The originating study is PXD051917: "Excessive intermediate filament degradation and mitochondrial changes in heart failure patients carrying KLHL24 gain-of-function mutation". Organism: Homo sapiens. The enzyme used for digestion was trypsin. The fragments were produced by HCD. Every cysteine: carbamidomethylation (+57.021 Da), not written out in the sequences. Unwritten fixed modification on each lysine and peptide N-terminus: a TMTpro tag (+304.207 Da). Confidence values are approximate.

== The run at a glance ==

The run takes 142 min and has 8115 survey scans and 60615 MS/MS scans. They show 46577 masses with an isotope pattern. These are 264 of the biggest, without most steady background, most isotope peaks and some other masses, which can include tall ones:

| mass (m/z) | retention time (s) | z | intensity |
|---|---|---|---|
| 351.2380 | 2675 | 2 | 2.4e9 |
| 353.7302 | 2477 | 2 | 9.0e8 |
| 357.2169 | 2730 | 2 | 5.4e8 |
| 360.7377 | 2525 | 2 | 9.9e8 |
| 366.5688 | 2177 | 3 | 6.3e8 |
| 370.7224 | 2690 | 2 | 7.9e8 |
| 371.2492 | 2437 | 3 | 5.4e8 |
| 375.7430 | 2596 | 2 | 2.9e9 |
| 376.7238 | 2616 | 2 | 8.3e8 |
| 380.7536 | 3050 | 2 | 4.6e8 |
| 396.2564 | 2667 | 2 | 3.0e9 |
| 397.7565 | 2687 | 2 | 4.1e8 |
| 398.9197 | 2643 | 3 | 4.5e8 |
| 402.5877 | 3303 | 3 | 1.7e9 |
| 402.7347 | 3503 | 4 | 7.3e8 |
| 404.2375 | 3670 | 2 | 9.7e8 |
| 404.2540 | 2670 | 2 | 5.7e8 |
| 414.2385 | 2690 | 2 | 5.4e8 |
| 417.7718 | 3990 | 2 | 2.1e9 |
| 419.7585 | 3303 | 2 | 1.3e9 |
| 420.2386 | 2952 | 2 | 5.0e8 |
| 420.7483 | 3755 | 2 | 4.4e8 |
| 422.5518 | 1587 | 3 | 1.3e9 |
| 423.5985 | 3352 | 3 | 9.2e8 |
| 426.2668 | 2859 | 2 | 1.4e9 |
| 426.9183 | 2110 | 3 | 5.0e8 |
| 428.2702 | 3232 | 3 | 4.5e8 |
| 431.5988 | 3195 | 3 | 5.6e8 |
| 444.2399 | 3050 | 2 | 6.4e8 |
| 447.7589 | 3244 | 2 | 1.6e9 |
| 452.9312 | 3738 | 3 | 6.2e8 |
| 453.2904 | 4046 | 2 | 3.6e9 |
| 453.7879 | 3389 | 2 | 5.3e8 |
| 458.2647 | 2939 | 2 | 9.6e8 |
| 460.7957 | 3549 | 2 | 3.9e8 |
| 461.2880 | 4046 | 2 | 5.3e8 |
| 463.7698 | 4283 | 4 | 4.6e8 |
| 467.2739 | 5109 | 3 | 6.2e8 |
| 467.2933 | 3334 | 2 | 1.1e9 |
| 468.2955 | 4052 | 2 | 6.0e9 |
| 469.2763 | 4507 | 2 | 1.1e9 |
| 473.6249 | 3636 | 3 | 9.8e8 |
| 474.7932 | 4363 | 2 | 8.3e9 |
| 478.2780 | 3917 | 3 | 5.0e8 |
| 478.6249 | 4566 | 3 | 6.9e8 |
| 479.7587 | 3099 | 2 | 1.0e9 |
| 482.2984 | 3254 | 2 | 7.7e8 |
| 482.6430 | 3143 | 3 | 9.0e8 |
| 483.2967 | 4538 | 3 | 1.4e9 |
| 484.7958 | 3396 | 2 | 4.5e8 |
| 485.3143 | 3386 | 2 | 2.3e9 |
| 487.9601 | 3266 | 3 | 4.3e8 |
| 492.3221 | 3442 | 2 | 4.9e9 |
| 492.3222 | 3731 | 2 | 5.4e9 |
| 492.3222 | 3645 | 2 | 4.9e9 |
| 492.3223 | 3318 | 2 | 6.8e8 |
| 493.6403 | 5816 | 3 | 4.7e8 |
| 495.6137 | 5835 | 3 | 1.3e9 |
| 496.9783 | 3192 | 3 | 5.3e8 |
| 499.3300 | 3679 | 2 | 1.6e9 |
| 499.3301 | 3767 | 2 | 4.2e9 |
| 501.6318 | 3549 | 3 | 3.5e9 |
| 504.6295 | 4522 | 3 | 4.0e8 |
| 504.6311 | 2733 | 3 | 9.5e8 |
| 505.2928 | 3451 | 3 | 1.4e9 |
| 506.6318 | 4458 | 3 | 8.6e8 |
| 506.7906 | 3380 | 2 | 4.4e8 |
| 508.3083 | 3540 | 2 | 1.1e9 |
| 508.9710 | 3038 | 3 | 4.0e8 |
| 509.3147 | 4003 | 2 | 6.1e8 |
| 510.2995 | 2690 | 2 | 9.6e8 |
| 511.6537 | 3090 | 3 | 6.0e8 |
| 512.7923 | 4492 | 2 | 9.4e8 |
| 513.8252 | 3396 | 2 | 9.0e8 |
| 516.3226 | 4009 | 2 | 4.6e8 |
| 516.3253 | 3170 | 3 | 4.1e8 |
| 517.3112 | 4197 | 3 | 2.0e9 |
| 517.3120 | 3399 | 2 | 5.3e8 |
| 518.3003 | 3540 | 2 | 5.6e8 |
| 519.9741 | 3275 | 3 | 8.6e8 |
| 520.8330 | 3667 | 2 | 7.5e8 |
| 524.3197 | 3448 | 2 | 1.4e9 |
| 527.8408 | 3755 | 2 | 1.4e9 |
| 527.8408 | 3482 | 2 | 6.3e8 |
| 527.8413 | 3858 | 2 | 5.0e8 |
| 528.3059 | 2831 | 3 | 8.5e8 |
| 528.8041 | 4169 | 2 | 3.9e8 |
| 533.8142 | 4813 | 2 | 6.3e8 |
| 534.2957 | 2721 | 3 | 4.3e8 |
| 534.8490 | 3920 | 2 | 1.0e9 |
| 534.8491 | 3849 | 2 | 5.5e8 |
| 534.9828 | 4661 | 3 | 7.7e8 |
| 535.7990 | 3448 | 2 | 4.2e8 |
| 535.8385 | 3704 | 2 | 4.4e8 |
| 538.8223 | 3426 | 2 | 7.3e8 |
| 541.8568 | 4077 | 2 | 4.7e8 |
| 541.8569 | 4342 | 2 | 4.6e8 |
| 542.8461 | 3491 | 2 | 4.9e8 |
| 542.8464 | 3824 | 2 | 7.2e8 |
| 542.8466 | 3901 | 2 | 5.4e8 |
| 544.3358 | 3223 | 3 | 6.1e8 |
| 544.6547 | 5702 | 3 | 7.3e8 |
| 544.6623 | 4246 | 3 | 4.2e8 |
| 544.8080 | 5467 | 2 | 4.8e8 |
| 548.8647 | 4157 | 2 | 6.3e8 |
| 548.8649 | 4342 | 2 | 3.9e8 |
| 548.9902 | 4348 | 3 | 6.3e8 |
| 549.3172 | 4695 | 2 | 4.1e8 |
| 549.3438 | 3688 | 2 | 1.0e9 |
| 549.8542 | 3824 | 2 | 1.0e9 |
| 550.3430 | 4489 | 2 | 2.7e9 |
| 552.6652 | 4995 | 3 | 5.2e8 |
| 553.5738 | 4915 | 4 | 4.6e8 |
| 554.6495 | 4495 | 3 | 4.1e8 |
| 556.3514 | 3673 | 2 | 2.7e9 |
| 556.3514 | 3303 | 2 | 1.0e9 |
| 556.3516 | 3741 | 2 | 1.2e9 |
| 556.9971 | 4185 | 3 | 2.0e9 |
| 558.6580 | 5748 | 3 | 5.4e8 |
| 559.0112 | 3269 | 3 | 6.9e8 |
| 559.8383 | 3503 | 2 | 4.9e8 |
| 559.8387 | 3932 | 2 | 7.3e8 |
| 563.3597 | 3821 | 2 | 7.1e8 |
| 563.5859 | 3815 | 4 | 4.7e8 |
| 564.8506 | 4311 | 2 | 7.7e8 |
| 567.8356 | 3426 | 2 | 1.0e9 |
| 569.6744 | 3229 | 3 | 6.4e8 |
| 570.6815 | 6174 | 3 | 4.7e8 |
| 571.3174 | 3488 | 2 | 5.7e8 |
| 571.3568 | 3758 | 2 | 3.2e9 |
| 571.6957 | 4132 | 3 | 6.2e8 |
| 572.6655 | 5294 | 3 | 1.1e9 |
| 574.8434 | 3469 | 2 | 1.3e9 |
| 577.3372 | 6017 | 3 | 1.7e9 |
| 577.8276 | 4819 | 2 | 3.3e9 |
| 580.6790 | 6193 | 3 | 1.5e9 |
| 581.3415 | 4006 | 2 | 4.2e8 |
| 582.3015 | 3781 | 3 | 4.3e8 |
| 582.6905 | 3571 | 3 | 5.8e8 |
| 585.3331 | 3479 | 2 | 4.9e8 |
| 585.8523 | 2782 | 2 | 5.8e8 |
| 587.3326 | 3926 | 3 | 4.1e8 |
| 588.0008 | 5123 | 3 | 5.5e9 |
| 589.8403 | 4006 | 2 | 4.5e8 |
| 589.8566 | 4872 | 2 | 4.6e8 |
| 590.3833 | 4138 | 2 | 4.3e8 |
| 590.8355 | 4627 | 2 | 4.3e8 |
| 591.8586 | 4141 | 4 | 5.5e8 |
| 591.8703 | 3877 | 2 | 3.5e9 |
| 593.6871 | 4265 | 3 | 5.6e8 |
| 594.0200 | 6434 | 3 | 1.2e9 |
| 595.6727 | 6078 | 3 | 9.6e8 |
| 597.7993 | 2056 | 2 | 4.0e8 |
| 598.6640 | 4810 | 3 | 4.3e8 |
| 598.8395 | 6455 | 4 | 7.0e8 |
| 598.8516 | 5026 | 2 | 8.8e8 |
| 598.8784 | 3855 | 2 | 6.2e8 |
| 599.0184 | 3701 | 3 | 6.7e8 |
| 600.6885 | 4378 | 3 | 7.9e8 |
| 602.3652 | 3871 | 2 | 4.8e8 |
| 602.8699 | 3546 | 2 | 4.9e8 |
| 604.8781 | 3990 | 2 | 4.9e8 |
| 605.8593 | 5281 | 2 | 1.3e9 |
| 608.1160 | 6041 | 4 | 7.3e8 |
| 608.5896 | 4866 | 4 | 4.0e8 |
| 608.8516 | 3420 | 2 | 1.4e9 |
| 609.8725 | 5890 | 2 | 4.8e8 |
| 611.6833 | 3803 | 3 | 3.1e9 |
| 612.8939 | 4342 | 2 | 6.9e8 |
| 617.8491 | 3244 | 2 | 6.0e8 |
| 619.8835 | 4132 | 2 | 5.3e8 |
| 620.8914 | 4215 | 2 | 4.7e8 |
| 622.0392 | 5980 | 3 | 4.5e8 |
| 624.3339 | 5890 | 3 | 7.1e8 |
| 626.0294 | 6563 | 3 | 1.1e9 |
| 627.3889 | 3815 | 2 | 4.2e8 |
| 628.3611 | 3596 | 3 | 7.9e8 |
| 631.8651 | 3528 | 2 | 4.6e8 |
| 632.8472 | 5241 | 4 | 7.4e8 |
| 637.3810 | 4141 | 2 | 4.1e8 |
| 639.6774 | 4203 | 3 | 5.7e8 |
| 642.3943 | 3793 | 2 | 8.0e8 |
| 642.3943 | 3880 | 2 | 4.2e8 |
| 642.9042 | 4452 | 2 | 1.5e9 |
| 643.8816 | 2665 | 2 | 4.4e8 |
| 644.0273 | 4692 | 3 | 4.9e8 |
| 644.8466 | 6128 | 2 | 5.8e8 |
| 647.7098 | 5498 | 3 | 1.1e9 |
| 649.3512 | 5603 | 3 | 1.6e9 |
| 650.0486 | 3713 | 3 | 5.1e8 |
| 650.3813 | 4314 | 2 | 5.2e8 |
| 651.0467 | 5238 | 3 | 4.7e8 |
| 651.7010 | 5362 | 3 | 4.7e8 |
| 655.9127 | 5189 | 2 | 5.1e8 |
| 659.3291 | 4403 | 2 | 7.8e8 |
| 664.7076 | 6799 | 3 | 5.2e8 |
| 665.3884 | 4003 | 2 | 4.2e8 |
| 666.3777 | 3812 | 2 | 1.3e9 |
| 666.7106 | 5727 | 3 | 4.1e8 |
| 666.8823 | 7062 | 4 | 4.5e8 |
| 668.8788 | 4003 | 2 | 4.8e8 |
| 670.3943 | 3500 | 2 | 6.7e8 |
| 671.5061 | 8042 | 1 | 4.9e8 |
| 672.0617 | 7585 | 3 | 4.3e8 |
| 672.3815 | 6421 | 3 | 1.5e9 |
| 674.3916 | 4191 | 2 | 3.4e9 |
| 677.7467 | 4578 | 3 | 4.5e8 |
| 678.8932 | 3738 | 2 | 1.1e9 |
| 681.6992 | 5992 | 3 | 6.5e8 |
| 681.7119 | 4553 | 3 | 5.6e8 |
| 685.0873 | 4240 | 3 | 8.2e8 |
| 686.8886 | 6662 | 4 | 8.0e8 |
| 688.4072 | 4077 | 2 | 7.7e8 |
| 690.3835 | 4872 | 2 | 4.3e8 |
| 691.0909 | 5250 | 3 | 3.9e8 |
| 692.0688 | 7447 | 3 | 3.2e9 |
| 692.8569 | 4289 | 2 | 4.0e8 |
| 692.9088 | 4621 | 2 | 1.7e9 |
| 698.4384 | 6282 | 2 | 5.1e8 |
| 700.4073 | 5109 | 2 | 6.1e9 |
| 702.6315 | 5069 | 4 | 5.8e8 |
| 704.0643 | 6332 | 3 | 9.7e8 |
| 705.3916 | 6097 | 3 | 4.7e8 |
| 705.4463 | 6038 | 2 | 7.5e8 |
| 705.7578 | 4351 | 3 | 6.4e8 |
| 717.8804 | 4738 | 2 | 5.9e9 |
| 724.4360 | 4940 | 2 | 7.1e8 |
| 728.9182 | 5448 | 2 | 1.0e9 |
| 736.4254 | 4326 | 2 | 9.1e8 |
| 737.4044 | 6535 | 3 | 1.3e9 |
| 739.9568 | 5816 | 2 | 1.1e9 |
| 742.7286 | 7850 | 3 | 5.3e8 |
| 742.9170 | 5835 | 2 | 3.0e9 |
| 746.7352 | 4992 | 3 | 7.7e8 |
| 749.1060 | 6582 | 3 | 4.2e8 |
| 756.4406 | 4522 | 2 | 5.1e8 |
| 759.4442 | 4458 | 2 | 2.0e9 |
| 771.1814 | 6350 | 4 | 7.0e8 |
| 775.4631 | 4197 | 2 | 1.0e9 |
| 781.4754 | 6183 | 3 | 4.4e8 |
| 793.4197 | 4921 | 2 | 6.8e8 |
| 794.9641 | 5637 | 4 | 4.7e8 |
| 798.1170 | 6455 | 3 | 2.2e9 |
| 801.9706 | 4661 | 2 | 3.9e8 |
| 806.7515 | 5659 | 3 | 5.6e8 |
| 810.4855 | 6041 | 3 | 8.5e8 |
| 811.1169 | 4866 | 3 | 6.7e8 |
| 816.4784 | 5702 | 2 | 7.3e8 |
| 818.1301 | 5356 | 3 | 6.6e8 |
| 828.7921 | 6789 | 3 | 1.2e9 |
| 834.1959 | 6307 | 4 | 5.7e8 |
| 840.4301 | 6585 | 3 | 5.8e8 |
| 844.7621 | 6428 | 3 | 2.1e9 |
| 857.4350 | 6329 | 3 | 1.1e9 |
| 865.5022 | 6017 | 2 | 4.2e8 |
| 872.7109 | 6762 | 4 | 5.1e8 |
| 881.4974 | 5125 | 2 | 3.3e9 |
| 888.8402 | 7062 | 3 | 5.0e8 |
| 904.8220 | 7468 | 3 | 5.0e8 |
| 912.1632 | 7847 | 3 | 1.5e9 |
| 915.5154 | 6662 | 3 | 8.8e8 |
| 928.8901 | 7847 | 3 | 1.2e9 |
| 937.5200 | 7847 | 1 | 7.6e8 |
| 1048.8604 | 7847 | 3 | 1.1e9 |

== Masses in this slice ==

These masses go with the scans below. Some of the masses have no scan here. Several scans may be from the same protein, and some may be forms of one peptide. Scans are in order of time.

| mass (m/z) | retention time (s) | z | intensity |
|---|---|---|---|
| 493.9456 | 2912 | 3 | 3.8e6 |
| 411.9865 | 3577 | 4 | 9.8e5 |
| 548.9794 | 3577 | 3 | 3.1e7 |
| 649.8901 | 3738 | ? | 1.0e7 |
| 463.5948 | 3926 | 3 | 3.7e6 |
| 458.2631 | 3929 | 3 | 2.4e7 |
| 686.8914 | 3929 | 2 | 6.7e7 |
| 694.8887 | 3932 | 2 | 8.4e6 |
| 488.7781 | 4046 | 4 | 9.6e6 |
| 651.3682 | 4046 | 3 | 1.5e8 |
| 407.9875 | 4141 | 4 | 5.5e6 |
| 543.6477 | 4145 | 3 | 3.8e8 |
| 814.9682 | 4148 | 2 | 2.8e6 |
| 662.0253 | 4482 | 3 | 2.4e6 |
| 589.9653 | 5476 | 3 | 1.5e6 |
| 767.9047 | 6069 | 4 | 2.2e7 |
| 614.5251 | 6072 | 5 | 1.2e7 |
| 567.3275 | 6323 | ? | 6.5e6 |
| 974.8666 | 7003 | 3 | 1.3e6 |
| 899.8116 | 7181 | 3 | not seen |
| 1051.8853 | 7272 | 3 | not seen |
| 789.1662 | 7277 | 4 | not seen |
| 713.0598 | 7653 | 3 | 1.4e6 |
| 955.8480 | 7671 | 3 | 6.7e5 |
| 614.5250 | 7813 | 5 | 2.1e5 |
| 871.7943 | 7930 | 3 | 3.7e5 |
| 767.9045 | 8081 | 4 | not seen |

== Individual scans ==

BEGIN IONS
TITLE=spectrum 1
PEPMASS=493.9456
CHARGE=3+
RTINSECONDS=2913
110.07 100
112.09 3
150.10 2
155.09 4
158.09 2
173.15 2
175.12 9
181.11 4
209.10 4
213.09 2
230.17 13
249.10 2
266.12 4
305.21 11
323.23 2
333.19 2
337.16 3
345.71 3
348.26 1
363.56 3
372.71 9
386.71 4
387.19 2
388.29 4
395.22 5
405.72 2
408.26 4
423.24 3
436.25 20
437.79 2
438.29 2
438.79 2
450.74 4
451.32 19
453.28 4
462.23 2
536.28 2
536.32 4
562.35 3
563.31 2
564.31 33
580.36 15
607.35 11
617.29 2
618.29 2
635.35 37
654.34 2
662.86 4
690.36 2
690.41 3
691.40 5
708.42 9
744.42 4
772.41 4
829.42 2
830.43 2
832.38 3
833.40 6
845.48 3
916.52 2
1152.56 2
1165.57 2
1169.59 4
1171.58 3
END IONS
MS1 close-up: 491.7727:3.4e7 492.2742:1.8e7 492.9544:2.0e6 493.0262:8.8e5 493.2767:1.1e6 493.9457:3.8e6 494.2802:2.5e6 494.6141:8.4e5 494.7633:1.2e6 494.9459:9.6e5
Rank 1: MQAHQEK, secure
Protein: Inositol 1,4,5-trisphosphate receptor-interacting protein (ITPRIP, Q8IWB1)
Assigned peaks:
- 451.32: y1
- 580.36: y2
- 708.42: y3
- 845.48: y4
- 423.24: y4++
- 916.52: y5
- 436.25: b1
- 564.31: b2
- 635.35: b3
- 772.41: b4
- 386.71: b4++
- 450.74: b5++
- 562.35: y2-H2O
- 690.41: y3-H2O
- 691.40: y3-NH3
- 345.71: y3-H2O++
- 408.26: a1
- 536.32: a2
- 607.35: a3
- 744.42: a4
- 181.11: int AH-CO
- 209.10: int AH
- 266.12: int HQ
- 337.16: int QAH
- 110.07: Imm-H
- 305.21: tag ion

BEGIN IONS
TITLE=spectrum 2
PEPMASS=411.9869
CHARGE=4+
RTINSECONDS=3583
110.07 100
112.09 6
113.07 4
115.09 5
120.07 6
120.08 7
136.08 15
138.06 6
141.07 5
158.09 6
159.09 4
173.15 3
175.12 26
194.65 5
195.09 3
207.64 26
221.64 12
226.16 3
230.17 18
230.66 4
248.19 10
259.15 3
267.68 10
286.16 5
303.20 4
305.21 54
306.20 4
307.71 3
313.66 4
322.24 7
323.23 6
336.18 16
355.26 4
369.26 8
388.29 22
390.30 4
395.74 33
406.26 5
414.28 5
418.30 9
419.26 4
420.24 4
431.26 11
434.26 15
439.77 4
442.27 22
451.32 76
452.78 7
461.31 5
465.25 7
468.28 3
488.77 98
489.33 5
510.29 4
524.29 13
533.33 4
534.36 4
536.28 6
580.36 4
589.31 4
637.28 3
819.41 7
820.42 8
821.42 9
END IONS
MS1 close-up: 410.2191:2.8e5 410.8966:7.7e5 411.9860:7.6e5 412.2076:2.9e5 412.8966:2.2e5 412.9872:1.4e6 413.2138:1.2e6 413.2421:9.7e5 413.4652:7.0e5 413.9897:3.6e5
Rank 1: RLTDADAM(ox)K, probable
Protein: ATP synthase F(1) complex subunit alpha, mitochondrial (ATP5F1A, P25705)
Assigned peaks:
- 451.32: y1
- 226.16: y1++
- 395.74: b4++
- 431.26: b5++
- 488.77: b6++
- 524.29: b7++
- 534.36: y2-CH4SO
- 112.09: Imm-R-NH3
- 305.21: tag ion

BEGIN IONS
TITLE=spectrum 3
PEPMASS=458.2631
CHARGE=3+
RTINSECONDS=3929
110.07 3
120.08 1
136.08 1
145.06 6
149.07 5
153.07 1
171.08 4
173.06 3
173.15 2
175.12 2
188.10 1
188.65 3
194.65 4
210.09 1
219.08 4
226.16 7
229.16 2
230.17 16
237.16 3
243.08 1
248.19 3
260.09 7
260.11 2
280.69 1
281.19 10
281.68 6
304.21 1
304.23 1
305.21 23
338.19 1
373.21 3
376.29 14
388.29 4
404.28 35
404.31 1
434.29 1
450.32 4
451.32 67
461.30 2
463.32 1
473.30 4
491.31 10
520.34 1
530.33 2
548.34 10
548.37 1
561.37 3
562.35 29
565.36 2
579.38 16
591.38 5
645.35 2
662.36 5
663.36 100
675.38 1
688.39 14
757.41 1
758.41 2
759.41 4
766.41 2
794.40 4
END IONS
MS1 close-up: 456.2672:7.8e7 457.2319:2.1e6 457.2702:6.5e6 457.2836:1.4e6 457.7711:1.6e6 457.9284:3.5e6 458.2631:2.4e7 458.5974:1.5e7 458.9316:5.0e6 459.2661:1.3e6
Rank 1: VSGDMQK, secure
Protein: 14 kDa phosphohistidine phosphatase (PHPT1, Q9NRX4)
Assigned peaks:
- 451.32: y1
- 226.16: y1++
- 579.38: y2
- 404.28: b1
- 491.31: b2
- 548.34: b3
- 663.36: b4
- 794.40: b5
- 434.29: y1-NH3
- 561.37: y2-H2O
- 562.35: y2-NH3
- 281.68: y2-NH3++
- 473.30: b2-H2O
- 530.33: b3-H2O
- 645.35: b4-H2O
- 376.29: a1
- 463.32: a2
- 520.34: a3
- 766.41: a5
- 145.06: int SG
- 173.06: int GD
- 260.09: int SGD
- 260.11: int MQ
- 305.21: tag ion

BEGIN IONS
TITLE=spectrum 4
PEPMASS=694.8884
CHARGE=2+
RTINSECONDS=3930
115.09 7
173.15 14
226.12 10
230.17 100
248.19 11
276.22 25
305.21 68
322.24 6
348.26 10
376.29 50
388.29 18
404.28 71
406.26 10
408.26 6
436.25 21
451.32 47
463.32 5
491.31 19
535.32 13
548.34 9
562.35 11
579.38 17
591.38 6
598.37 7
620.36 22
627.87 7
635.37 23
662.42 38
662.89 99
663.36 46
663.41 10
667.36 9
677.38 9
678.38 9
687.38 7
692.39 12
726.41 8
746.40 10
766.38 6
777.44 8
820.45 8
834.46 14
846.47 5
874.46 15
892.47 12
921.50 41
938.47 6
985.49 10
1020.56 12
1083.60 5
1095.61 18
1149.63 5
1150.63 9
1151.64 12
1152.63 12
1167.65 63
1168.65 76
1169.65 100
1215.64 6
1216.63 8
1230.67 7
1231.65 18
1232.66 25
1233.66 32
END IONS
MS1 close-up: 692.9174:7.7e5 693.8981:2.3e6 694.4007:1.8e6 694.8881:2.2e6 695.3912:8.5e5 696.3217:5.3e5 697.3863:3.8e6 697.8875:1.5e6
Compared with scan 3, the neutral mass is about 15.99 Da heavier. The peaks in common include that scan's b1, b2, b3, y1 and y2.
Rank 1: VSGDM(ox)QK, secure
Protein: 14 kDa phosphohistidine phosphatase (PHPT1, Q9NRX4)
Assigned peaks:
- 451.32: y1
- 579.38: y2
- 726.41: y3
- 985.49: y6
- 404.28: b1
- 491.31: b2
- 548.34: b3
- 562.35: y2-NH3
- 662.42: y3-CH4SO
- 777.44: y4-CH4SO
- 834.46: y5-CH4SO
- 921.50: y6-CH4SO
- 746.40: b5-CH4SO
- 874.46: b6-CH4SO
- 376.29: a1
- 463.32: a2
- 662.89: prec-CH4SO++
- 305.21: tag ion

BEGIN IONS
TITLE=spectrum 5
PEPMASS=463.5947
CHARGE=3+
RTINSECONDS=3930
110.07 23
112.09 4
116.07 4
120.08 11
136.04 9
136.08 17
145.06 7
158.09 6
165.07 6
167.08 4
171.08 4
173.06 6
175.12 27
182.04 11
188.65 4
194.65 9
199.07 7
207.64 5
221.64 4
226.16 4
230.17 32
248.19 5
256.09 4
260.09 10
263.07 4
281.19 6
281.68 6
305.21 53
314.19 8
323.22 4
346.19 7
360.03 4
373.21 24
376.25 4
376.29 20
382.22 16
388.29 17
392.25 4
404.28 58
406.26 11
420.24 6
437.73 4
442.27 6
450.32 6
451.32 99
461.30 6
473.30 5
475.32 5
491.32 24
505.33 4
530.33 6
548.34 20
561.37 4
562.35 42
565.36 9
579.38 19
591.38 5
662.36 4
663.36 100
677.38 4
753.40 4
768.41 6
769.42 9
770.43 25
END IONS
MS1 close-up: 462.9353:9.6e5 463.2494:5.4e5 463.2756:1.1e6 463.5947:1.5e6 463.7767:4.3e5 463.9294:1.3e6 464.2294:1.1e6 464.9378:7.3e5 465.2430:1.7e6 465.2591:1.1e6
Same neutral mass as scan 4, in a different charge state and at about the same time. The peaks in common include that scan's b1, b2, b3, y1 and y2.
Rank 1: VSGDM(ox)QK, secure
Protein: 14 kDa phosphohistidine phosphatase (PHPT1, Q9NRX4)
Assigned peaks:
- 451.32: y1
- 226.16: y1++
- 579.38: y2
- 404.28: b1
- 491.32: b2
- 548.34: b3
- 663.36: b4
- 561.37: y2-H2O
- 562.35: y2-NH3
- 281.68: y2-NH3++
- 473.30: b2-H2O
- 530.33: b3-H2O
- 376.29: a1
- 145.06: int SG
- 173.06: int GD
- 260.09: int SGD
- 263.07: int DM(ox)
- 305.21: tag ion

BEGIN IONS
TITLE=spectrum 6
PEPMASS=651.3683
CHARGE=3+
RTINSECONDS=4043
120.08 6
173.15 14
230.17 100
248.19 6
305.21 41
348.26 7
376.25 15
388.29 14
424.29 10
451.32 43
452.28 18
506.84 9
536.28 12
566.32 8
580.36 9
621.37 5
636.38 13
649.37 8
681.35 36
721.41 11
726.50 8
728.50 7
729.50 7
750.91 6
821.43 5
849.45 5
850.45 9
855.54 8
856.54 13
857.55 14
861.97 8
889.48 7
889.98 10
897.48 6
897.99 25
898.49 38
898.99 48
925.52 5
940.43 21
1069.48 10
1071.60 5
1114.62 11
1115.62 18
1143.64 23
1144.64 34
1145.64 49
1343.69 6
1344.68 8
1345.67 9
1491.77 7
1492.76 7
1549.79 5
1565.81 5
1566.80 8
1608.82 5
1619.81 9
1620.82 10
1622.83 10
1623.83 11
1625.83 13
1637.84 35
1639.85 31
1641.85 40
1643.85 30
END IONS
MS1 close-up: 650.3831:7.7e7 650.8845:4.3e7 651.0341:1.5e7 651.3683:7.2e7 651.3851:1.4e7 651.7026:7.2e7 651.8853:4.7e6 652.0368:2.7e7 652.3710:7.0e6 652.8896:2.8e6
Rank 1: FNDGSDEKK, secure
Protein: ATP synthase F(1) complex subunit alpha, mitochondrial (ATP5F1A, P25705)
Assigned peaks:
- 451.32: y1
- 506.84: y3++
- 636.38: y6++
- 750.91: y8++
- 452.28: b1
- 566.32: b2
- 681.35: b3
- 940.43: b6
- 1069.48: b7
- 424.29: a1
- 120.08: Imm-F
- 305.21: tag ion

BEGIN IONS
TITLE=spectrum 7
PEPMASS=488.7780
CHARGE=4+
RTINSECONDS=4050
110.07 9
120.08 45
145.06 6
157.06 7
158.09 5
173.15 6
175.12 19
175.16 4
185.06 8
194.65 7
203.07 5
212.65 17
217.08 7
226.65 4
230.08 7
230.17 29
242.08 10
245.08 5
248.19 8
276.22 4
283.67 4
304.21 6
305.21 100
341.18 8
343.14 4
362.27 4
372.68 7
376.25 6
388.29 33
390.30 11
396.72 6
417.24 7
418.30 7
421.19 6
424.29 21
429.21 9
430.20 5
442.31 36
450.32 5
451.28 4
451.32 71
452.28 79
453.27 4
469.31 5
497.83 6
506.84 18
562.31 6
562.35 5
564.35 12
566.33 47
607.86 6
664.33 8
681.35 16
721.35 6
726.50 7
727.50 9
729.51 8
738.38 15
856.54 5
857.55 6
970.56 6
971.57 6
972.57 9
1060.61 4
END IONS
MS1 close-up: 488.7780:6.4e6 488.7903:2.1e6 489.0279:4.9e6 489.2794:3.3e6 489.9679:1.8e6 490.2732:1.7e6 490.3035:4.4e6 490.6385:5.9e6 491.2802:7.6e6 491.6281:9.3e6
Same neutral mass as scan 6, at another charge and at about the same time. Shared peaks include that scan's b1, b2, b3, y1 and y3++.
Rank 1: FNDGSDEKK, secure
Protein: ATP synthase F(1) complex subunit alpha, mitochondrial (ATP5F1A, P25705)
Assigned peaks:
- 451.32: y1
- 442.31: y2++
- 506.84: y3++
- 564.35: y4++
- 607.86: y5++
- 452.28: b1
- 566.33: b2
- 681.35: b3
- 738.38: b4
- 497.83: y3-H2O++
- 664.33: b3-NH3
- 721.35: b4-NH3
- 424.29: a1
- 145.06: int GS
- 185.06: int SD-H2O
- 203.07: int SD
- 217.08: int DE-CO
- 230.08: int ND
- 245.08: int DE
- 562.35: int EK
- 120.08: Imm-F
- 305.21: tag ion

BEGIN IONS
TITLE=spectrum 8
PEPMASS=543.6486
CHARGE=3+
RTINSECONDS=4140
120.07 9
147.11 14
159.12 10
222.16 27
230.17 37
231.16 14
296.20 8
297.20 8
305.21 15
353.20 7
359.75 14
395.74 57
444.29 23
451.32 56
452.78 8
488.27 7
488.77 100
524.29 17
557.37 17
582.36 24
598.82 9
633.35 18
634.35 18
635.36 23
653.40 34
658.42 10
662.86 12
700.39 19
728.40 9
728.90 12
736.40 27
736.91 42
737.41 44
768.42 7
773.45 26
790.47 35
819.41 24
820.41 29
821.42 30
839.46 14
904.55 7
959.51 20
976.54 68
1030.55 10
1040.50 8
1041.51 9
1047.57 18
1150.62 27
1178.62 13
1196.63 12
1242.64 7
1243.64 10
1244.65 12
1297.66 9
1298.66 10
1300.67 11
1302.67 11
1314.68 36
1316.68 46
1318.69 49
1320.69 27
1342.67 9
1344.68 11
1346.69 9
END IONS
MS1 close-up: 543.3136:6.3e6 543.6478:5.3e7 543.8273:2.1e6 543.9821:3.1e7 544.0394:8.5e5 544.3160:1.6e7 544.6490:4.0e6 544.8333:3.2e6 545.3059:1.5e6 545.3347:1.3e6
Compared with scan 2, this peptide measures about 15.99 Da lighter. Recurring here: scan 2's b4++, b6++, b7++ and y1.
Rank 1: RLTDADAMK, secure
Protein: ATP synthase F(1) complex subunit alpha, mitochondrial (ATP5F1A, P25705)
Assigned peaks:
- 451.32: y1
- 582.36: y2
- 653.40: y3
- 768.42: y4
- 839.46: y5
- 231.16: b1++
- 790.47: b4
- 395.74: b4++
- 976.54: b6
- 488.77: b6++
- 1047.57: b7
- 524.29: b7++
- 1178.62: b8
- 557.37: b2-NH3
- 658.42: b3-NH3
- 773.45: b4-NH3
- 959.51: b6-NH3
- 1030.55: b7-NH3
- 1150.62: a8
- 305.21: tag ion

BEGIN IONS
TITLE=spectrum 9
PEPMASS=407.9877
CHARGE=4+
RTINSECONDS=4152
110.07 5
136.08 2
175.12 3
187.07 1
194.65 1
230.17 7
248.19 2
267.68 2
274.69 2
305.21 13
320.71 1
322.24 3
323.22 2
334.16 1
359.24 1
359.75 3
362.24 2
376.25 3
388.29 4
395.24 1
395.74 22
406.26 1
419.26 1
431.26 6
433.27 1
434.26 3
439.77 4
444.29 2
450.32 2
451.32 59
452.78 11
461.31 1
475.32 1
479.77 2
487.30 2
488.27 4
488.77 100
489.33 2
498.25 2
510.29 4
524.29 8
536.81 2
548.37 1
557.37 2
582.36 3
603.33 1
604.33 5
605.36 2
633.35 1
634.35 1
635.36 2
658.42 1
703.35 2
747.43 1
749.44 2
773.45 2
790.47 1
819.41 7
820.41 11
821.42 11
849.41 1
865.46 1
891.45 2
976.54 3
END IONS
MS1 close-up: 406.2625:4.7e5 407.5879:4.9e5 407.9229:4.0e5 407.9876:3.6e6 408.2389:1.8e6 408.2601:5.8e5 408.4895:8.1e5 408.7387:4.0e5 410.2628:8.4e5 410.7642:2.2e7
The same neutral mass as scan 8, at another charge and at about the same time. The peaks in common include that scan's b4, b4++, b6, b6++, b7++, y1 and y2.
Rank 1: RLTDADAMK, secure
Protein: ATP synthase F(1) complex subunit alpha, mitochondrial (ATP5F1A, P25705)
Assigned peaks:
- 451.32: y1
- 582.36: y2
- 790.47: b4
- 395.74: b4++
- 431.26: b5++
- 976.54: b6
- 488.77: b6++
- 524.29: b7++
- 557.37: b2-NH3
- 658.42: b3-NH3
- 773.45: b4-NH3
- 479.77: b6-H2O++
- 187.07: int DA
- 305.21: tag ion

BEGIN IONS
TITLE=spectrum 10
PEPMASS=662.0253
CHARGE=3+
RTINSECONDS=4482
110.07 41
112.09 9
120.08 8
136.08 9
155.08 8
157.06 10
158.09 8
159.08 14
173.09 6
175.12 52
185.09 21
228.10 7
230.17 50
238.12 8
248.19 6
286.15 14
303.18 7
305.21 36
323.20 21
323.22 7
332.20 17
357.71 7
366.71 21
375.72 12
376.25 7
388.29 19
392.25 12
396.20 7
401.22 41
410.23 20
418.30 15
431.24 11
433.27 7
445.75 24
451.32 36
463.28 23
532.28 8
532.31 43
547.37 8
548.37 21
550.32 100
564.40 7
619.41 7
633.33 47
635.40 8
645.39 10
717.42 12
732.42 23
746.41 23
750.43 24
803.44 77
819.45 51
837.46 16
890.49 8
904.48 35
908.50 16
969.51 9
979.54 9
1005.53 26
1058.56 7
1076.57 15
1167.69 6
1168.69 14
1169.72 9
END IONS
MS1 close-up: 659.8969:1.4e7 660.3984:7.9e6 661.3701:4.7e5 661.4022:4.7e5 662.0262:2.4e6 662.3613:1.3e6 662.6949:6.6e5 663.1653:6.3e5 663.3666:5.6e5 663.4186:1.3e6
Rank 1: SASLSSAATTGLTTQQR, secure
Protein: Dual E2 ubiquitin-conjugating enzyme/E3 ubiquitin-protein ligase BIRC6 (BIRC6, Q9NR09)
Assigned peaks:
- 175.12: y1
- 303.18: y2
- 431.24: y3
- 532.28: y4
- 633.33: y5
- 746.41: y6
- 803.44: y7
- 904.48: y8
- 1005.53: y9
- 1076.57: y10
- 392.25: b1
- 463.28: b2
- 550.32: b3
- 750.43: b5
- 837.46: b6
- 908.50: b7
- 979.54: b8
- 158.09: y1-NH3
- 286.15: y2-NH3
- 1058.56: y10-H2O
- 532.31: b3-H2O
- 645.39: b4-H2O
- 732.42: b5-H2O
- 819.45: b6-H2O
- 890.49: b7-H2O
- 155.08: int AT-H2O
- 159.08: int AS
- 173.09: int AT
- 112.09: Imm-R-NH3
- 305.21: tag ion

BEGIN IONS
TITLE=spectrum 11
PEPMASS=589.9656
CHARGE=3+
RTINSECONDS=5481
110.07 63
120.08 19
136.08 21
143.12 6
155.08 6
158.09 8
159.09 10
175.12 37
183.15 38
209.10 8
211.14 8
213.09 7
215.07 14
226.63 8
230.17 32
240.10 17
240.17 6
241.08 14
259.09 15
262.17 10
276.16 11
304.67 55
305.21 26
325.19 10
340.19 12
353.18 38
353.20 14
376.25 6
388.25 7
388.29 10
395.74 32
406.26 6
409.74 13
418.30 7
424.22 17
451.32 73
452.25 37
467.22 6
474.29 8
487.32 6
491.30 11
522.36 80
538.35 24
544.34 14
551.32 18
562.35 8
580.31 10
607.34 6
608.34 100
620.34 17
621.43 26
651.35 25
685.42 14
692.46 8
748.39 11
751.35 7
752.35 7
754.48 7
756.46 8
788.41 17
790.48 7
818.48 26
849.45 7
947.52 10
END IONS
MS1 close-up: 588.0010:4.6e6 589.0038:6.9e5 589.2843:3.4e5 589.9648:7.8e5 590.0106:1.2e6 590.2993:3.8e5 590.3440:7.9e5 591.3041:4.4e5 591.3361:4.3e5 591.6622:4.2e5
Rank 1: WEQTMHAIYER, secure
Protein: Malonyl-CoA-acyl carrier protein transacylase, mitochondrial (MCAT, Q8IVS2)
Assigned peaks:
- 175.12: y1
- 467.22: y3
- 580.31: y4
- 651.35: y5
- 788.41: y6
- 491.30: b1
- 620.34: b2
- 748.39: b3
- 849.45: b4
- 158.09: y1-NH3
- 110.07: Imm-H
- 136.08: Imm-Y
- 159.09: Imm-W
- 305.21: tag ion

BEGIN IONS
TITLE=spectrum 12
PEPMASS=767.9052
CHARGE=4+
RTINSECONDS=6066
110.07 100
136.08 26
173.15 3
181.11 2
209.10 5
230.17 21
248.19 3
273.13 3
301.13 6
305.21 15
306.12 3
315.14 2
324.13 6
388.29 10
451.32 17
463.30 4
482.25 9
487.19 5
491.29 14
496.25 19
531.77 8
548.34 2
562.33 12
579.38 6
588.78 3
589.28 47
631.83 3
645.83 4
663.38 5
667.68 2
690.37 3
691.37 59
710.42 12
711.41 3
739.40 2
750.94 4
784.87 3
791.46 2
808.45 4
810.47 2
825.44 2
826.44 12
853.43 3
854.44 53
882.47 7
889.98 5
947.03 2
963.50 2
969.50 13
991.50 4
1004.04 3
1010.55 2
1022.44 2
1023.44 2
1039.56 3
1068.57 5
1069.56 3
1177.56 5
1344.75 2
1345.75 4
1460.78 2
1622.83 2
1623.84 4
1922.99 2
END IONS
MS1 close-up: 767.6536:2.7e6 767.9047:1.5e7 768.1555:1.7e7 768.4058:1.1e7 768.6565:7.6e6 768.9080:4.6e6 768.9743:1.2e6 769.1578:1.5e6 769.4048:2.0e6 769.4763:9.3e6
Rank 1: WAEYHADIYDKVSGDMQK, secure
Protein: 14 kDa phosphohistidine phosphatase (PHPT1, Q9NRX4)
Assigned peaks:
- 451.32: y1
- 579.38: y2
- 710.42: y3
- 825.44: y4
- 882.47: y5
- 969.50: y6
- 1068.57: y7
- 750.94: y8++
- 808.45: y9++
- 889.98: y10++
- 1004.04: y12++
- 1039.56: y13++
- 491.29: b1
- 562.33: b2
- 691.37: b3
- 854.44: b4
- 991.50: b5
- 496.25: b5++
- 531.77: b6++
- 1177.56: b7
- 589.28: b7++
- 645.83: b8++
- 784.87: b10++
- 667.68: b11+++
- 463.30: a1
- 663.38: a3
- 826.44: a4
- 963.50: a5
- 181.11: int HA-CO
- 209.10: int HA
- 273.13: int YH-CO
- 301.13: int YH
- 324.13: int HAD
- 487.19: int YHAD
- 548.34: int DK
- 810.47: int YDKV
- 110.07: Imm-H
- 136.08: Imm-Y
- 305.21: tag ion

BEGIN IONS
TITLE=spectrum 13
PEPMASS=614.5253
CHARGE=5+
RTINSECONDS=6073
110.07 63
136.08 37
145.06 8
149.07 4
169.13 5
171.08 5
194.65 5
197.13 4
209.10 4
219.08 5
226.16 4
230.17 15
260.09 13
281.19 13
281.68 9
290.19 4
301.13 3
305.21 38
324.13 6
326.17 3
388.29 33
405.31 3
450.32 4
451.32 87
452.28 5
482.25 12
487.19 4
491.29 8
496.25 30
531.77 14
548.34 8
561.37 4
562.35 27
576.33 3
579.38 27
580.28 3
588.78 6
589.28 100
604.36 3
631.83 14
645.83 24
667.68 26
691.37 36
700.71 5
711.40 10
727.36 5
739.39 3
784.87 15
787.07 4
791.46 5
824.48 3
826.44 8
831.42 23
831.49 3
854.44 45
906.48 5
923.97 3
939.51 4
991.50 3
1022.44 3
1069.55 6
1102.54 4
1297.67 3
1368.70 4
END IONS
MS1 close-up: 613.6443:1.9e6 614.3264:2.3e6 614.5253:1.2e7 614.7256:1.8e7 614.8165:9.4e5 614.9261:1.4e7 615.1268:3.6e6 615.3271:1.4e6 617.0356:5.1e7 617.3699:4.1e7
The same neutral mass as scan 12, in a different charge state and at about the same time. The peaks in common include that scan's b5++, b6++, b7++, b8++, b10++, b11+++, y1 and y2.
Rank 1: WAEYHADIYDKVSGDMQK, secure
Protein: 14 kDa phosphohistidine phosphatase (PHPT1, Q9NRX4)
Assigned peaks:
- 451.32: y1
- 226.16: y1++
- 579.38: y2
- 290.19: y2++
- 491.29: b1
- 691.37: b3
- 854.44: b4
- 991.50: b5
- 496.25: b5++
- 531.77: b6++
- 589.28: b7++
- 645.83: b8++
- 727.36: b9++
- 784.87: b10++
- 667.68: b11+++
- 700.71: b12+++
- 787.07: b15+++
- 561.37: y2-H2O
- 562.35: y2-NH3
- 281.68: y2-NH3++
- 580.28: b7-H2O++
- 826.44: a4
- 145.06: int SG
- 209.10: int HA
- 260.09: int SGD
- 301.13: int YH
- 324.13: int HAD
- 487.19: int YHAD
- 548.34: int DK
- 711.40: int YDK
- 824.48: int IYDK
- 110.07: Imm-H
- 136.08: Imm-Y
- 305.21: tag ion

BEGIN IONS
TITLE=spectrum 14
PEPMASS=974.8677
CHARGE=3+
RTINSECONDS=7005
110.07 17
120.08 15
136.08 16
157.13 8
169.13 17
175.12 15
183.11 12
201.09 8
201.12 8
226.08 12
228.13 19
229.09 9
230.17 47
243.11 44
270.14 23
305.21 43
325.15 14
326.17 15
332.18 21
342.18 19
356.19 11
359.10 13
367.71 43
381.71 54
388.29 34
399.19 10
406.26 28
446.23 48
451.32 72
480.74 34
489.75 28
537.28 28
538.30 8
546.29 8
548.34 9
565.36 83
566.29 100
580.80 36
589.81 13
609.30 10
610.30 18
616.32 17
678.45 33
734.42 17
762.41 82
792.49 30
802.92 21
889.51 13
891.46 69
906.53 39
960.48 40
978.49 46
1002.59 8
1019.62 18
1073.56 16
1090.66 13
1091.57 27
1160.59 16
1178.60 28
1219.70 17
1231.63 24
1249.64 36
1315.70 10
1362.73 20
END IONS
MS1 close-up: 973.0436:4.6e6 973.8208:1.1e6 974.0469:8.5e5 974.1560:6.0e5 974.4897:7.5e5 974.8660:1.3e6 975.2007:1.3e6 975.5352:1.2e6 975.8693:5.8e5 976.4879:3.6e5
Rank 1: TCPVESLSAINQVEALNNLNK, secure
Protein: Dual E2 ubiquitin-conjugating enzyme/E3 ubiquitin-protein ligase BIRC6 (BIRC6, Q9NR09)
Assigned peaks:
- 451.32: y1
- 565.36: y2
- 678.45: y3
- 792.49: y4
- 906.53: y5
- 1019.62: y6
- 1090.66: y7
- 1219.70: y8
- 406.26: b1
- 566.29: b2
- 762.41: b4
- 891.46: b5
- 978.49: b6
- 1091.57: b7
- 1178.60: b8
- 1249.64: b9
- 1362.73: b10
- 548.34: y2-NH3
- 889.51: y5-NH3
- 1002.59: y6-NH3
- 960.48: b6-H2O
- 1073.56: b7-H2O
- 1160.59: b8-H2O
- 1231.63: b9-H2O
- 538.30: a2
- 734.42: a4
- 183.11: int SL-H2O
- 201.09: int EA
- 201.12: int SL
- 228.13: int IN
- 229.09: int NN
- 243.11: int NQ
- 326.17: int PVE
- 342.18: int NQV
- 356.19: int INQ
- 305.21: tag ion

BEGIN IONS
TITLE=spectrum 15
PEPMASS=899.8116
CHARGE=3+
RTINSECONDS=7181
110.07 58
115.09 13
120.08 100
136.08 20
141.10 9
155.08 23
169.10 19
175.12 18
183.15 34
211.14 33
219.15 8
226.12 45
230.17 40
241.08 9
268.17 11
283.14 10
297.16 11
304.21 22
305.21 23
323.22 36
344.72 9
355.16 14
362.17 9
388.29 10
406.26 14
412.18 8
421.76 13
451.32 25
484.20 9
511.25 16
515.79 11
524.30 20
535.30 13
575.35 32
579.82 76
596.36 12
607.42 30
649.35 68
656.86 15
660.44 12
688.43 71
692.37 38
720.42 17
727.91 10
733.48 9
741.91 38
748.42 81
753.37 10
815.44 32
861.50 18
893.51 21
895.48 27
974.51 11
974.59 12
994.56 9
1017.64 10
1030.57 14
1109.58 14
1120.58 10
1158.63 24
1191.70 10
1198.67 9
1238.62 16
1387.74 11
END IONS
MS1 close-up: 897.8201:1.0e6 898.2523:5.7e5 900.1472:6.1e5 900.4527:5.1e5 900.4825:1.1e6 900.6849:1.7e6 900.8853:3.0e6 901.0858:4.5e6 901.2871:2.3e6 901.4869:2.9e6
Rank 1: TLTLCHQPGAVFPLGPQEEVLS, probable
Protein: E3 ubiquitin-protein ligase TRIM65 (TRIM65, Q6PJ69)
Assigned peaks:
- 406.26: b1
- 733.48: b4
- 893.51: b5
- 1030.57: b6
- 515.79: b6++
- 1158.63: b7
- 579.82: b7++
- 656.86: b9++
- 692.37: b10++
- 741.91: b11++
- 815.44: b12++
- 226.12: int PGA
- 268.17: int PLG
- 283.14: int QPG
- 355.16: int PQE
- 412.18: int GPQE
- 484.20: int PQEE
- 110.07: Imm-H
- 120.08: Imm-F
- 305.21: tag ion

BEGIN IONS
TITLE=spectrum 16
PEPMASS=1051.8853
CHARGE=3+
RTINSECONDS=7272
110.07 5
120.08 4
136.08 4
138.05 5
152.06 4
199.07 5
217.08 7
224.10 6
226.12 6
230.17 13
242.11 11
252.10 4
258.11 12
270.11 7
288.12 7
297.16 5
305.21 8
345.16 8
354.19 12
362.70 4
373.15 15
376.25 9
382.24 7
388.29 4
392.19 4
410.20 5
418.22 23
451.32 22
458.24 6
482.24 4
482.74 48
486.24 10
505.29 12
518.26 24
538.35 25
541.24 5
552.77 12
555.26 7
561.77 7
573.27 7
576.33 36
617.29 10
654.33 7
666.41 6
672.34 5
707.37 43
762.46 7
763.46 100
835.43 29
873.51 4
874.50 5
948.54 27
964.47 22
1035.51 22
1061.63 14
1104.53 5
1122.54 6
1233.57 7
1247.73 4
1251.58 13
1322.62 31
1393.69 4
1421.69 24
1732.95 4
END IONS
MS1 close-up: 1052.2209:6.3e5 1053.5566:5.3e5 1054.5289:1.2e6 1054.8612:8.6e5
Rank 1: AEAMQEASEAVPSGMLSVLGQPQSK, secure
Protein: Malonyl-CoA-acyl carrier protein transacylase, mitochondrial (MCAT, Q8IVS2)
Assigned peaks:
- 451.32: y1
- 538.35: y2
- 666.41: y3
- 763.46: y4
- 382.24: y4++
- 948.54: y6
- 1061.63: y7
- 1247.73: y9
- 1732.95: y14
- 376.25: b1
- 505.29: b2
- 576.33: b3
- 707.37: b4
- 835.43: b5
- 964.47: b6
- 1035.51: b7
- 1122.54: b8
- 1251.58: b9
- 1322.62: b10
- 1421.69: b11
- 873.51: y5-H2O
- 874.50: y5-NH3
- 1104.53: b8-H2O
- 1233.57: b9-H2O
- 1393.69: a11
- 199.07: int SE-H2O
- 217.08: int SE
- 224.10: int PSG-H2O
- 226.12: int QP
- 242.11: int PSG
- 258.11: int QE
- 270.11: int EAS-H2O
- 288.12: int EAS
- 373.15: int PSGM
- 486.24: int PSGML
- 573.27: int PSGMLS
- 305.21: tag ion

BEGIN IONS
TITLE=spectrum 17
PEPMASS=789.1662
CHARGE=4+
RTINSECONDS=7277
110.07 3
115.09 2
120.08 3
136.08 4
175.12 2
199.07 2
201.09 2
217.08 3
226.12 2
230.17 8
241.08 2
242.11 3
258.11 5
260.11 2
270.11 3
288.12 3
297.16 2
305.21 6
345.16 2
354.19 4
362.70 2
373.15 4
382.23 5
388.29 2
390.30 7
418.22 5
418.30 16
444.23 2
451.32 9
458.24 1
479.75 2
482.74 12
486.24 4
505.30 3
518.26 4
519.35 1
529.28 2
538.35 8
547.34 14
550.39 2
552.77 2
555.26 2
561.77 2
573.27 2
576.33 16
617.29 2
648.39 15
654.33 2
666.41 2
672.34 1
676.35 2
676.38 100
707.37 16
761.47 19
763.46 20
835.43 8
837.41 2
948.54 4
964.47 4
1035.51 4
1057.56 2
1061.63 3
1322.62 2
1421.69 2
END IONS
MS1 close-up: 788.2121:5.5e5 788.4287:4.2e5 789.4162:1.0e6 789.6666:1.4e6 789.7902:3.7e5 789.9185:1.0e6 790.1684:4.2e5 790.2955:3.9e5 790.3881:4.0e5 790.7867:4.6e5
Same neutral mass as scan 16, in a different charge state and at about the same time. Recurring here: that scan's b11, y1, y2, y3, y4, y4++, y6 and y7.
Rank 1: AEAMQEASEAVPSGMLSVLGQPQSK, secure
Protein: Malonyl-CoA-acyl carrier protein transacylase, mitochondrial (MCAT, Q8IVS2)
Assigned peaks:
- 451.32: y1
- 538.35: y2
- 666.41: y3
- 763.46: y4
- 382.23: y4++
- 948.54: y6
- 1061.63: y7
- 505.30: b2
- 576.33: b3
- 707.37: b4
- 835.43: b5
- 964.47: b6
- 1035.51: b7
- 1322.62: b10
- 1421.69: b11
- 242.11: int PSG
- 270.11: int EAS-H2O
- 288.12: int EAS
- 373.15: int PSGM
- 486.24: int PSGML
- 573.27: int PSGMLS
- 305.21: tag ion

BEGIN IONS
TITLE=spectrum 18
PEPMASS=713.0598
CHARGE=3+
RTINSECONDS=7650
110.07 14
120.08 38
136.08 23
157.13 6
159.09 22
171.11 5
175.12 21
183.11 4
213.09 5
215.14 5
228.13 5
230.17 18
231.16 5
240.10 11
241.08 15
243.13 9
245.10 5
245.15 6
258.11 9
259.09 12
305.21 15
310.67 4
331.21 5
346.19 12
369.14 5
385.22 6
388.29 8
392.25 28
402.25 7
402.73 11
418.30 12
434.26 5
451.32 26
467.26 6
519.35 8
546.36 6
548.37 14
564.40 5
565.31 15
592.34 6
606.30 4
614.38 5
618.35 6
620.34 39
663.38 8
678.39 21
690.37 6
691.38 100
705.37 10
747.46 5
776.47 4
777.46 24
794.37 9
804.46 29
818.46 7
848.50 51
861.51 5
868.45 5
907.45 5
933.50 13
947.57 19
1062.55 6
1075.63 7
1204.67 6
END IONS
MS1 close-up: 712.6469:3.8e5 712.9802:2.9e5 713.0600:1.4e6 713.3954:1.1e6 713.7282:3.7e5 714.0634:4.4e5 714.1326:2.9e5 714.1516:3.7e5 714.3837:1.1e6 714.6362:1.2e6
Rank 1: SPMAIEEQVAVIYAGVR, secure
Protein: ATP synthase F(1) complex subunit alpha, mitochondrial (ATP5F1A, P25705)
Assigned peaks:
- 175.12: y1
- 331.21: y3
- 402.25: y4
- 565.31: y5
- 678.39: y6
- 777.46: y7
- 848.50: y8
- 947.57: y9
- 1075.63: y10
- 1204.67: y11
- 392.25: b1
- 620.34: b3
- 691.38: b4
- 804.46: b5
- 933.50: b6
- 1062.55: b7
- 385.22: y4-NH3
- 592.34: a3
- 663.38: a4
- 776.47: a5
- 171.11: int VA
- 215.14: int IE-CO
- 228.13: int QV
- 240.10: int EQ-H2O
- 241.08: int EE-H2O
- 243.13: int IE
- 258.11: int EQ
- 259.09: int EE
- 136.08: Imm-Y
- 305.21: tag ion

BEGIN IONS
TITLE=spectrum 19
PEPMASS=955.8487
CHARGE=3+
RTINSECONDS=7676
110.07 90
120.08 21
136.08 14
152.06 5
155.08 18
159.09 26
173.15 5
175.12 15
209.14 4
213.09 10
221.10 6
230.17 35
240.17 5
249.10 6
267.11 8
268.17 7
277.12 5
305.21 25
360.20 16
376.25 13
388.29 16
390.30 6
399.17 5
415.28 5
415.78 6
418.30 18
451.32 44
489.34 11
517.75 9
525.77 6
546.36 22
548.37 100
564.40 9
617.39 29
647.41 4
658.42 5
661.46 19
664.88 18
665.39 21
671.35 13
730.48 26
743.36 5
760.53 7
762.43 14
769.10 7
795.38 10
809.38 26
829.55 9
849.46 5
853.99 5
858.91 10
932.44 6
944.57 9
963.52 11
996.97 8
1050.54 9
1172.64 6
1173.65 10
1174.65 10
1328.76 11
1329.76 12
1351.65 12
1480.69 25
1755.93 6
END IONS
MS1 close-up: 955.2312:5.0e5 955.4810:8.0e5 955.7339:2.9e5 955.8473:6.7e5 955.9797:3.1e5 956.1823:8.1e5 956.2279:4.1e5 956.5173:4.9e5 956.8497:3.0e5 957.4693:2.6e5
Rank 1: LQTDSNSWDEHVFELVLPK, secure
Protein: Dual E2 ubiquitin-conjugating enzyme/E3 ubiquitin-protein ligase BIRC6 (BIRC6, Q9NR09)
Assigned peaks:
- 451.32: y1
- 548.37: y2
- 661.46: y3
- 760.53: y4
- 418.30: b1
- 546.36: b2
- 647.41: b3
- 762.43: b4
- 849.46: b5
- 1050.54: b7
- 1351.65: b9
- 1480.69: b10
- 809.38: b11++
- 858.91: b12++
- 932.44: b13++
- 996.97: b14++
- 390.30: a1
- 249.10: int EH-H2O
- 267.11: int EH
- 277.12: int FE
- 110.07: Imm-H
- 120.08: Imm-F
- 159.09: Imm-W
- 305.21: tag ion

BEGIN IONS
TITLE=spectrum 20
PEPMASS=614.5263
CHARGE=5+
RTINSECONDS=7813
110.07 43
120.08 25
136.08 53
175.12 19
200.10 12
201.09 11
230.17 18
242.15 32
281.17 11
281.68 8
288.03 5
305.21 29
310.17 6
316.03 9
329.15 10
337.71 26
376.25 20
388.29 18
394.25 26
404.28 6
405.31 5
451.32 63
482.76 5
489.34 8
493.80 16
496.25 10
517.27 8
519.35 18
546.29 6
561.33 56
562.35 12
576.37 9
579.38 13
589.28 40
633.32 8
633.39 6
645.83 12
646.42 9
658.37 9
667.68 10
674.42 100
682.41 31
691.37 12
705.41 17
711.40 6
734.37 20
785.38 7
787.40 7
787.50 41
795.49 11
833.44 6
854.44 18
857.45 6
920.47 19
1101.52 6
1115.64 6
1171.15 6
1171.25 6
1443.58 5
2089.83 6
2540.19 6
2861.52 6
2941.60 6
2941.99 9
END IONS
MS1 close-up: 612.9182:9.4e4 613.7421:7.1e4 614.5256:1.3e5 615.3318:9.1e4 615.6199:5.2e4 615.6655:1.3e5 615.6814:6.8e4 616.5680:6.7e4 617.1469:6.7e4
Same neutral mass as scan 12, at another charge, but 29 min later. The peaks in common include scan 12's b3, b4, b5++, b7++, b8++, b11+++, y1 and y2.
Rank 1: WAEYHADIYDKVSGDMQK, probable
Protein: 14 kDa phosphohistidine phosphatase (PHPT1, Q9NRX4)
Assigned peaks:
- 451.32: y1
- 579.38: y2
- 691.37: b3
- 854.44: b4
- 496.25: b5++
- 589.28: b7++
- 645.83: b8++
- 667.68: b11+++
- 562.35: y2-NH3
- 281.68: y2-NH3++
- 711.40: int YDK
- 110.07: Imm-H
- 136.08: Imm-Y
- 305.21: tag ion

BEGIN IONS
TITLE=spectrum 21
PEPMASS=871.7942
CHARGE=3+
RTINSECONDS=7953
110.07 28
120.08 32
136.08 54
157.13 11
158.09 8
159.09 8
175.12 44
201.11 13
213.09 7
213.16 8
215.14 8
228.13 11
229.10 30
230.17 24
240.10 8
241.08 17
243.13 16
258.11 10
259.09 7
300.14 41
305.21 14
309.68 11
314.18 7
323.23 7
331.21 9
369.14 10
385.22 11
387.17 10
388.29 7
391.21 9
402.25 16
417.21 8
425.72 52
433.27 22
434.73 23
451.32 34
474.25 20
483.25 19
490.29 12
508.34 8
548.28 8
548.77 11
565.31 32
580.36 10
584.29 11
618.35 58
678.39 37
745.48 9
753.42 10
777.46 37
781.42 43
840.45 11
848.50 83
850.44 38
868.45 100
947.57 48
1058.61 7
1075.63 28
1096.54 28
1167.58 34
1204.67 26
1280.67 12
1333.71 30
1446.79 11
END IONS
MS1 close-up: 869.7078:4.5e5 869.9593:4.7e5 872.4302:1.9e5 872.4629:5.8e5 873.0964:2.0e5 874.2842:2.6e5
Relative to scan 18, this peptide measures about 476.20 Da heavier. The peaks in common include scan 18's y4, y5, y6, y7, y8, y9, y10 and y11. Moved by the same mass: scan 18's b1 to 868.45 (b5 here), b3 to 1096.54 (b7 here), b4 to 1167.58 (b8 here), b5 to 1280.67 (b9 here).
Rank 1: QGQYSPMAIEEQVAVIYAGVR, secure
Protein: ATP synthase F(1) complex subunit alpha, mitochondrial (ATP5F1A, P25705)
Assigned peaks:
- 175.12: y1
- 331.21: y3
- 402.25: y4
- 565.31: y5
- 678.39: y6
- 777.46: y7
- 848.50: y8
- 947.57: y9
- 1075.63: y10
- 1204.67: y11
- 1333.71: y12
- 1446.79: y13
- 433.27: b1
- 490.29: b2
- 618.35: b3
- 781.42: b4
- 868.45: b5
- 1096.54: b7
- 1167.58: b8
- 1280.67: b9
- 158.09: y1-NH3
- 314.18: y3-NH3
- 385.22: y4-NH3
- 548.28: y5-NH3
- 1058.61: y10-NH3
- 850.44: b5-H2O
- 753.42: a4
- 840.45: a5
- 201.11: int PM-CO
- 213.16: int VI
- 215.14: int IE-CO
- 228.13: int QV
- 229.10: int PM
- 240.10: int EQ-H2O
- 241.08: int EE-H2O
- 243.13: int IE
- 258.11: int EQ
- 259.09: int EE
- 300.14: int PMA
- 387.17: int SPMA
- 136.08: Imm-Y
- 305.21: tag ion

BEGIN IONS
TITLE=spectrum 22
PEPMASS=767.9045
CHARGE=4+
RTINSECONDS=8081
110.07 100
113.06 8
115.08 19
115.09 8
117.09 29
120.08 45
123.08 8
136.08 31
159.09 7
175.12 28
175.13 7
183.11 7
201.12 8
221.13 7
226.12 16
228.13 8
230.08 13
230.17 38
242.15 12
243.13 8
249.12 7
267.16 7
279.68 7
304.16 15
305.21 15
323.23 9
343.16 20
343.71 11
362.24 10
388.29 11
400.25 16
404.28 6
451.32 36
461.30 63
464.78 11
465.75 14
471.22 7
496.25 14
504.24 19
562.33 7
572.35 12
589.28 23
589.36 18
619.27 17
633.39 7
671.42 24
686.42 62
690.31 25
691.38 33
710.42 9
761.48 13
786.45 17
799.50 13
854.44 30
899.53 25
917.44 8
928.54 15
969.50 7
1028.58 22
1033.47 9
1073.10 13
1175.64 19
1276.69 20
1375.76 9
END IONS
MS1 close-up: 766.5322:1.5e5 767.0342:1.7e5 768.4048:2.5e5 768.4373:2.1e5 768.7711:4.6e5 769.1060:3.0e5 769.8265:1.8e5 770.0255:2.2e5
Same neutral mass as scan 13, in a different charge state, but 33 min later. Shared peaks include scan 13's b3, b4, b5++, b7++ and y1.
Rank 1: WAEYHADIYDKVSGDMQK, probable
Protein: 14 kDa phosphohistidine phosphatase (PHPT1, Q9NRX4)
Assigned peaks:
- 451.32: y1
- 710.42: y3
- 969.50: y6
- 562.33: b2
- 691.38: b3
- 854.44: b4
- 496.25: b5++
- 589.28: b7++
- 110.07: Imm-H
- 136.08: Imm-Y
- 159.09: Imm-W
- 305.21: tag ion
Likely interfering peptide: GVPQIEVTFEIDVNGILR/3 at m/z 768.44, with y1 175.12, b2 461.30, y5 572.35, y6 671.42, b4 686.42, y7 786.45, b5 799.50, y8 899.53, b6 928.54, y9 1028.58, y10 1175.64, y11 1276.69, y12 1375.76

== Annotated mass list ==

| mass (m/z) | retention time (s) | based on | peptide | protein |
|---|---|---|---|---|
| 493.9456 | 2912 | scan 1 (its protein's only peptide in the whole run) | MQAHQEK | ITPRIP (rests on one peptide) |
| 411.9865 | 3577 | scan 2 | RLTDADAM(ox)K | ATP5F1A |
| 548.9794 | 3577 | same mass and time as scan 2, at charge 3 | RLTDADAM(ox)K | ATP5F1A |
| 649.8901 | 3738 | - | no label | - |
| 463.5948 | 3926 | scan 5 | VSGDM(ox)QK | PHPT1 |
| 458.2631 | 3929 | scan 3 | VSGDMQK | PHPT1 |
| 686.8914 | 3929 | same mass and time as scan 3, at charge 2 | VSGDMQK | PHPT1 |
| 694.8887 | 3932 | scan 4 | VSGDM(ox)QK | PHPT1 |
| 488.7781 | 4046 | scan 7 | FNDGSDEKK | ATP5F1A |
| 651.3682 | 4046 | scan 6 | FNDGSDEKK | ATP5F1A |
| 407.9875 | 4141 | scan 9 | RLTDADAMK | ATP5F1A |
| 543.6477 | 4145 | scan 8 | RLTDADAMK | ATP5F1A |
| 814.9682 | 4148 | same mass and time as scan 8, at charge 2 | RLTDADAMK | ATP5F1A |
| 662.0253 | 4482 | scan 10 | SASLSSAATTGLTTQQR | BIRC6 |
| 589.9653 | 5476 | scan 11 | WEQTMHAIYER | MCAT |
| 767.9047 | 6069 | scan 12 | WAEYHADIYDKVSGDMQK | PHPT1 |
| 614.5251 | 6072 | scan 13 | WAEYHADIYDKVSGDMQK | PHPT1 |
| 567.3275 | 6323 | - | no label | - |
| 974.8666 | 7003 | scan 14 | TCPVESLSAINQVEALNNLNK | BIRC6 |
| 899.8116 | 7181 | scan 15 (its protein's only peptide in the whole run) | TLTLCHQPGAVFPLGPQEEVLS | TRIM65 (rests on one peptide) |
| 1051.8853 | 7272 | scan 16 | AEAMQEASEAVPSGMLSVLGQPQSK | MCAT |
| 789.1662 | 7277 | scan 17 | AEAMQEASEAVPSGMLSVLGQPQSK | MCAT |
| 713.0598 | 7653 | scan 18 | SPMAIEEQVAVIYAGVR | ATP5F1A |
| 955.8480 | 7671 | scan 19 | LQTDSNSWDEHVFELVLPK | BIRC6 |
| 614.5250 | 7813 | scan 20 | WAEYHADIYDKVSGDMQK | PHPT1 |
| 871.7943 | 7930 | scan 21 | QGQYSPMAIEEQVAVIYAGVR | ATP5F1A |
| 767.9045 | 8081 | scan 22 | WAEYHADIYDKVSGDMQK | PHPT1 |

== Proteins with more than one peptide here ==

- Scans 2, 6, 7, 8, 9, 18 and 21: 4 peptides of ATP synthase F(1) complex subunit alpha, mitochondrial (ATP5F1A, P25705). These scans cover residues 232-240, 262-270 and 473-493 of its 553 residues.
- Scans 3, 4, 5, 12, 13, 20 and 22: 2 peptides of 14 kDa phosphohistidine phosphatase (PHPT1, Q9NRX4). These scans cover residues 49-66 of its 125 residues.
- Scans 10, 14 and 19: 3 peptides of Dual E2 ubiquitin-conjugating enzyme/E3 ubiquitin-protein ligase BIRC6 (BIRC6, Q9NR09). These scans cover residues 751-771, 1079-1097 and 3740-3756 of its 4857 residues.
- Scans 11, 16 and 17: 2 peptides of Malonyl-CoA-acyl carrier protein transacylase, mitochondrial (MCAT, Q8IVS2). These scans cover residues 179-203 and 326-336 of its 390 residues.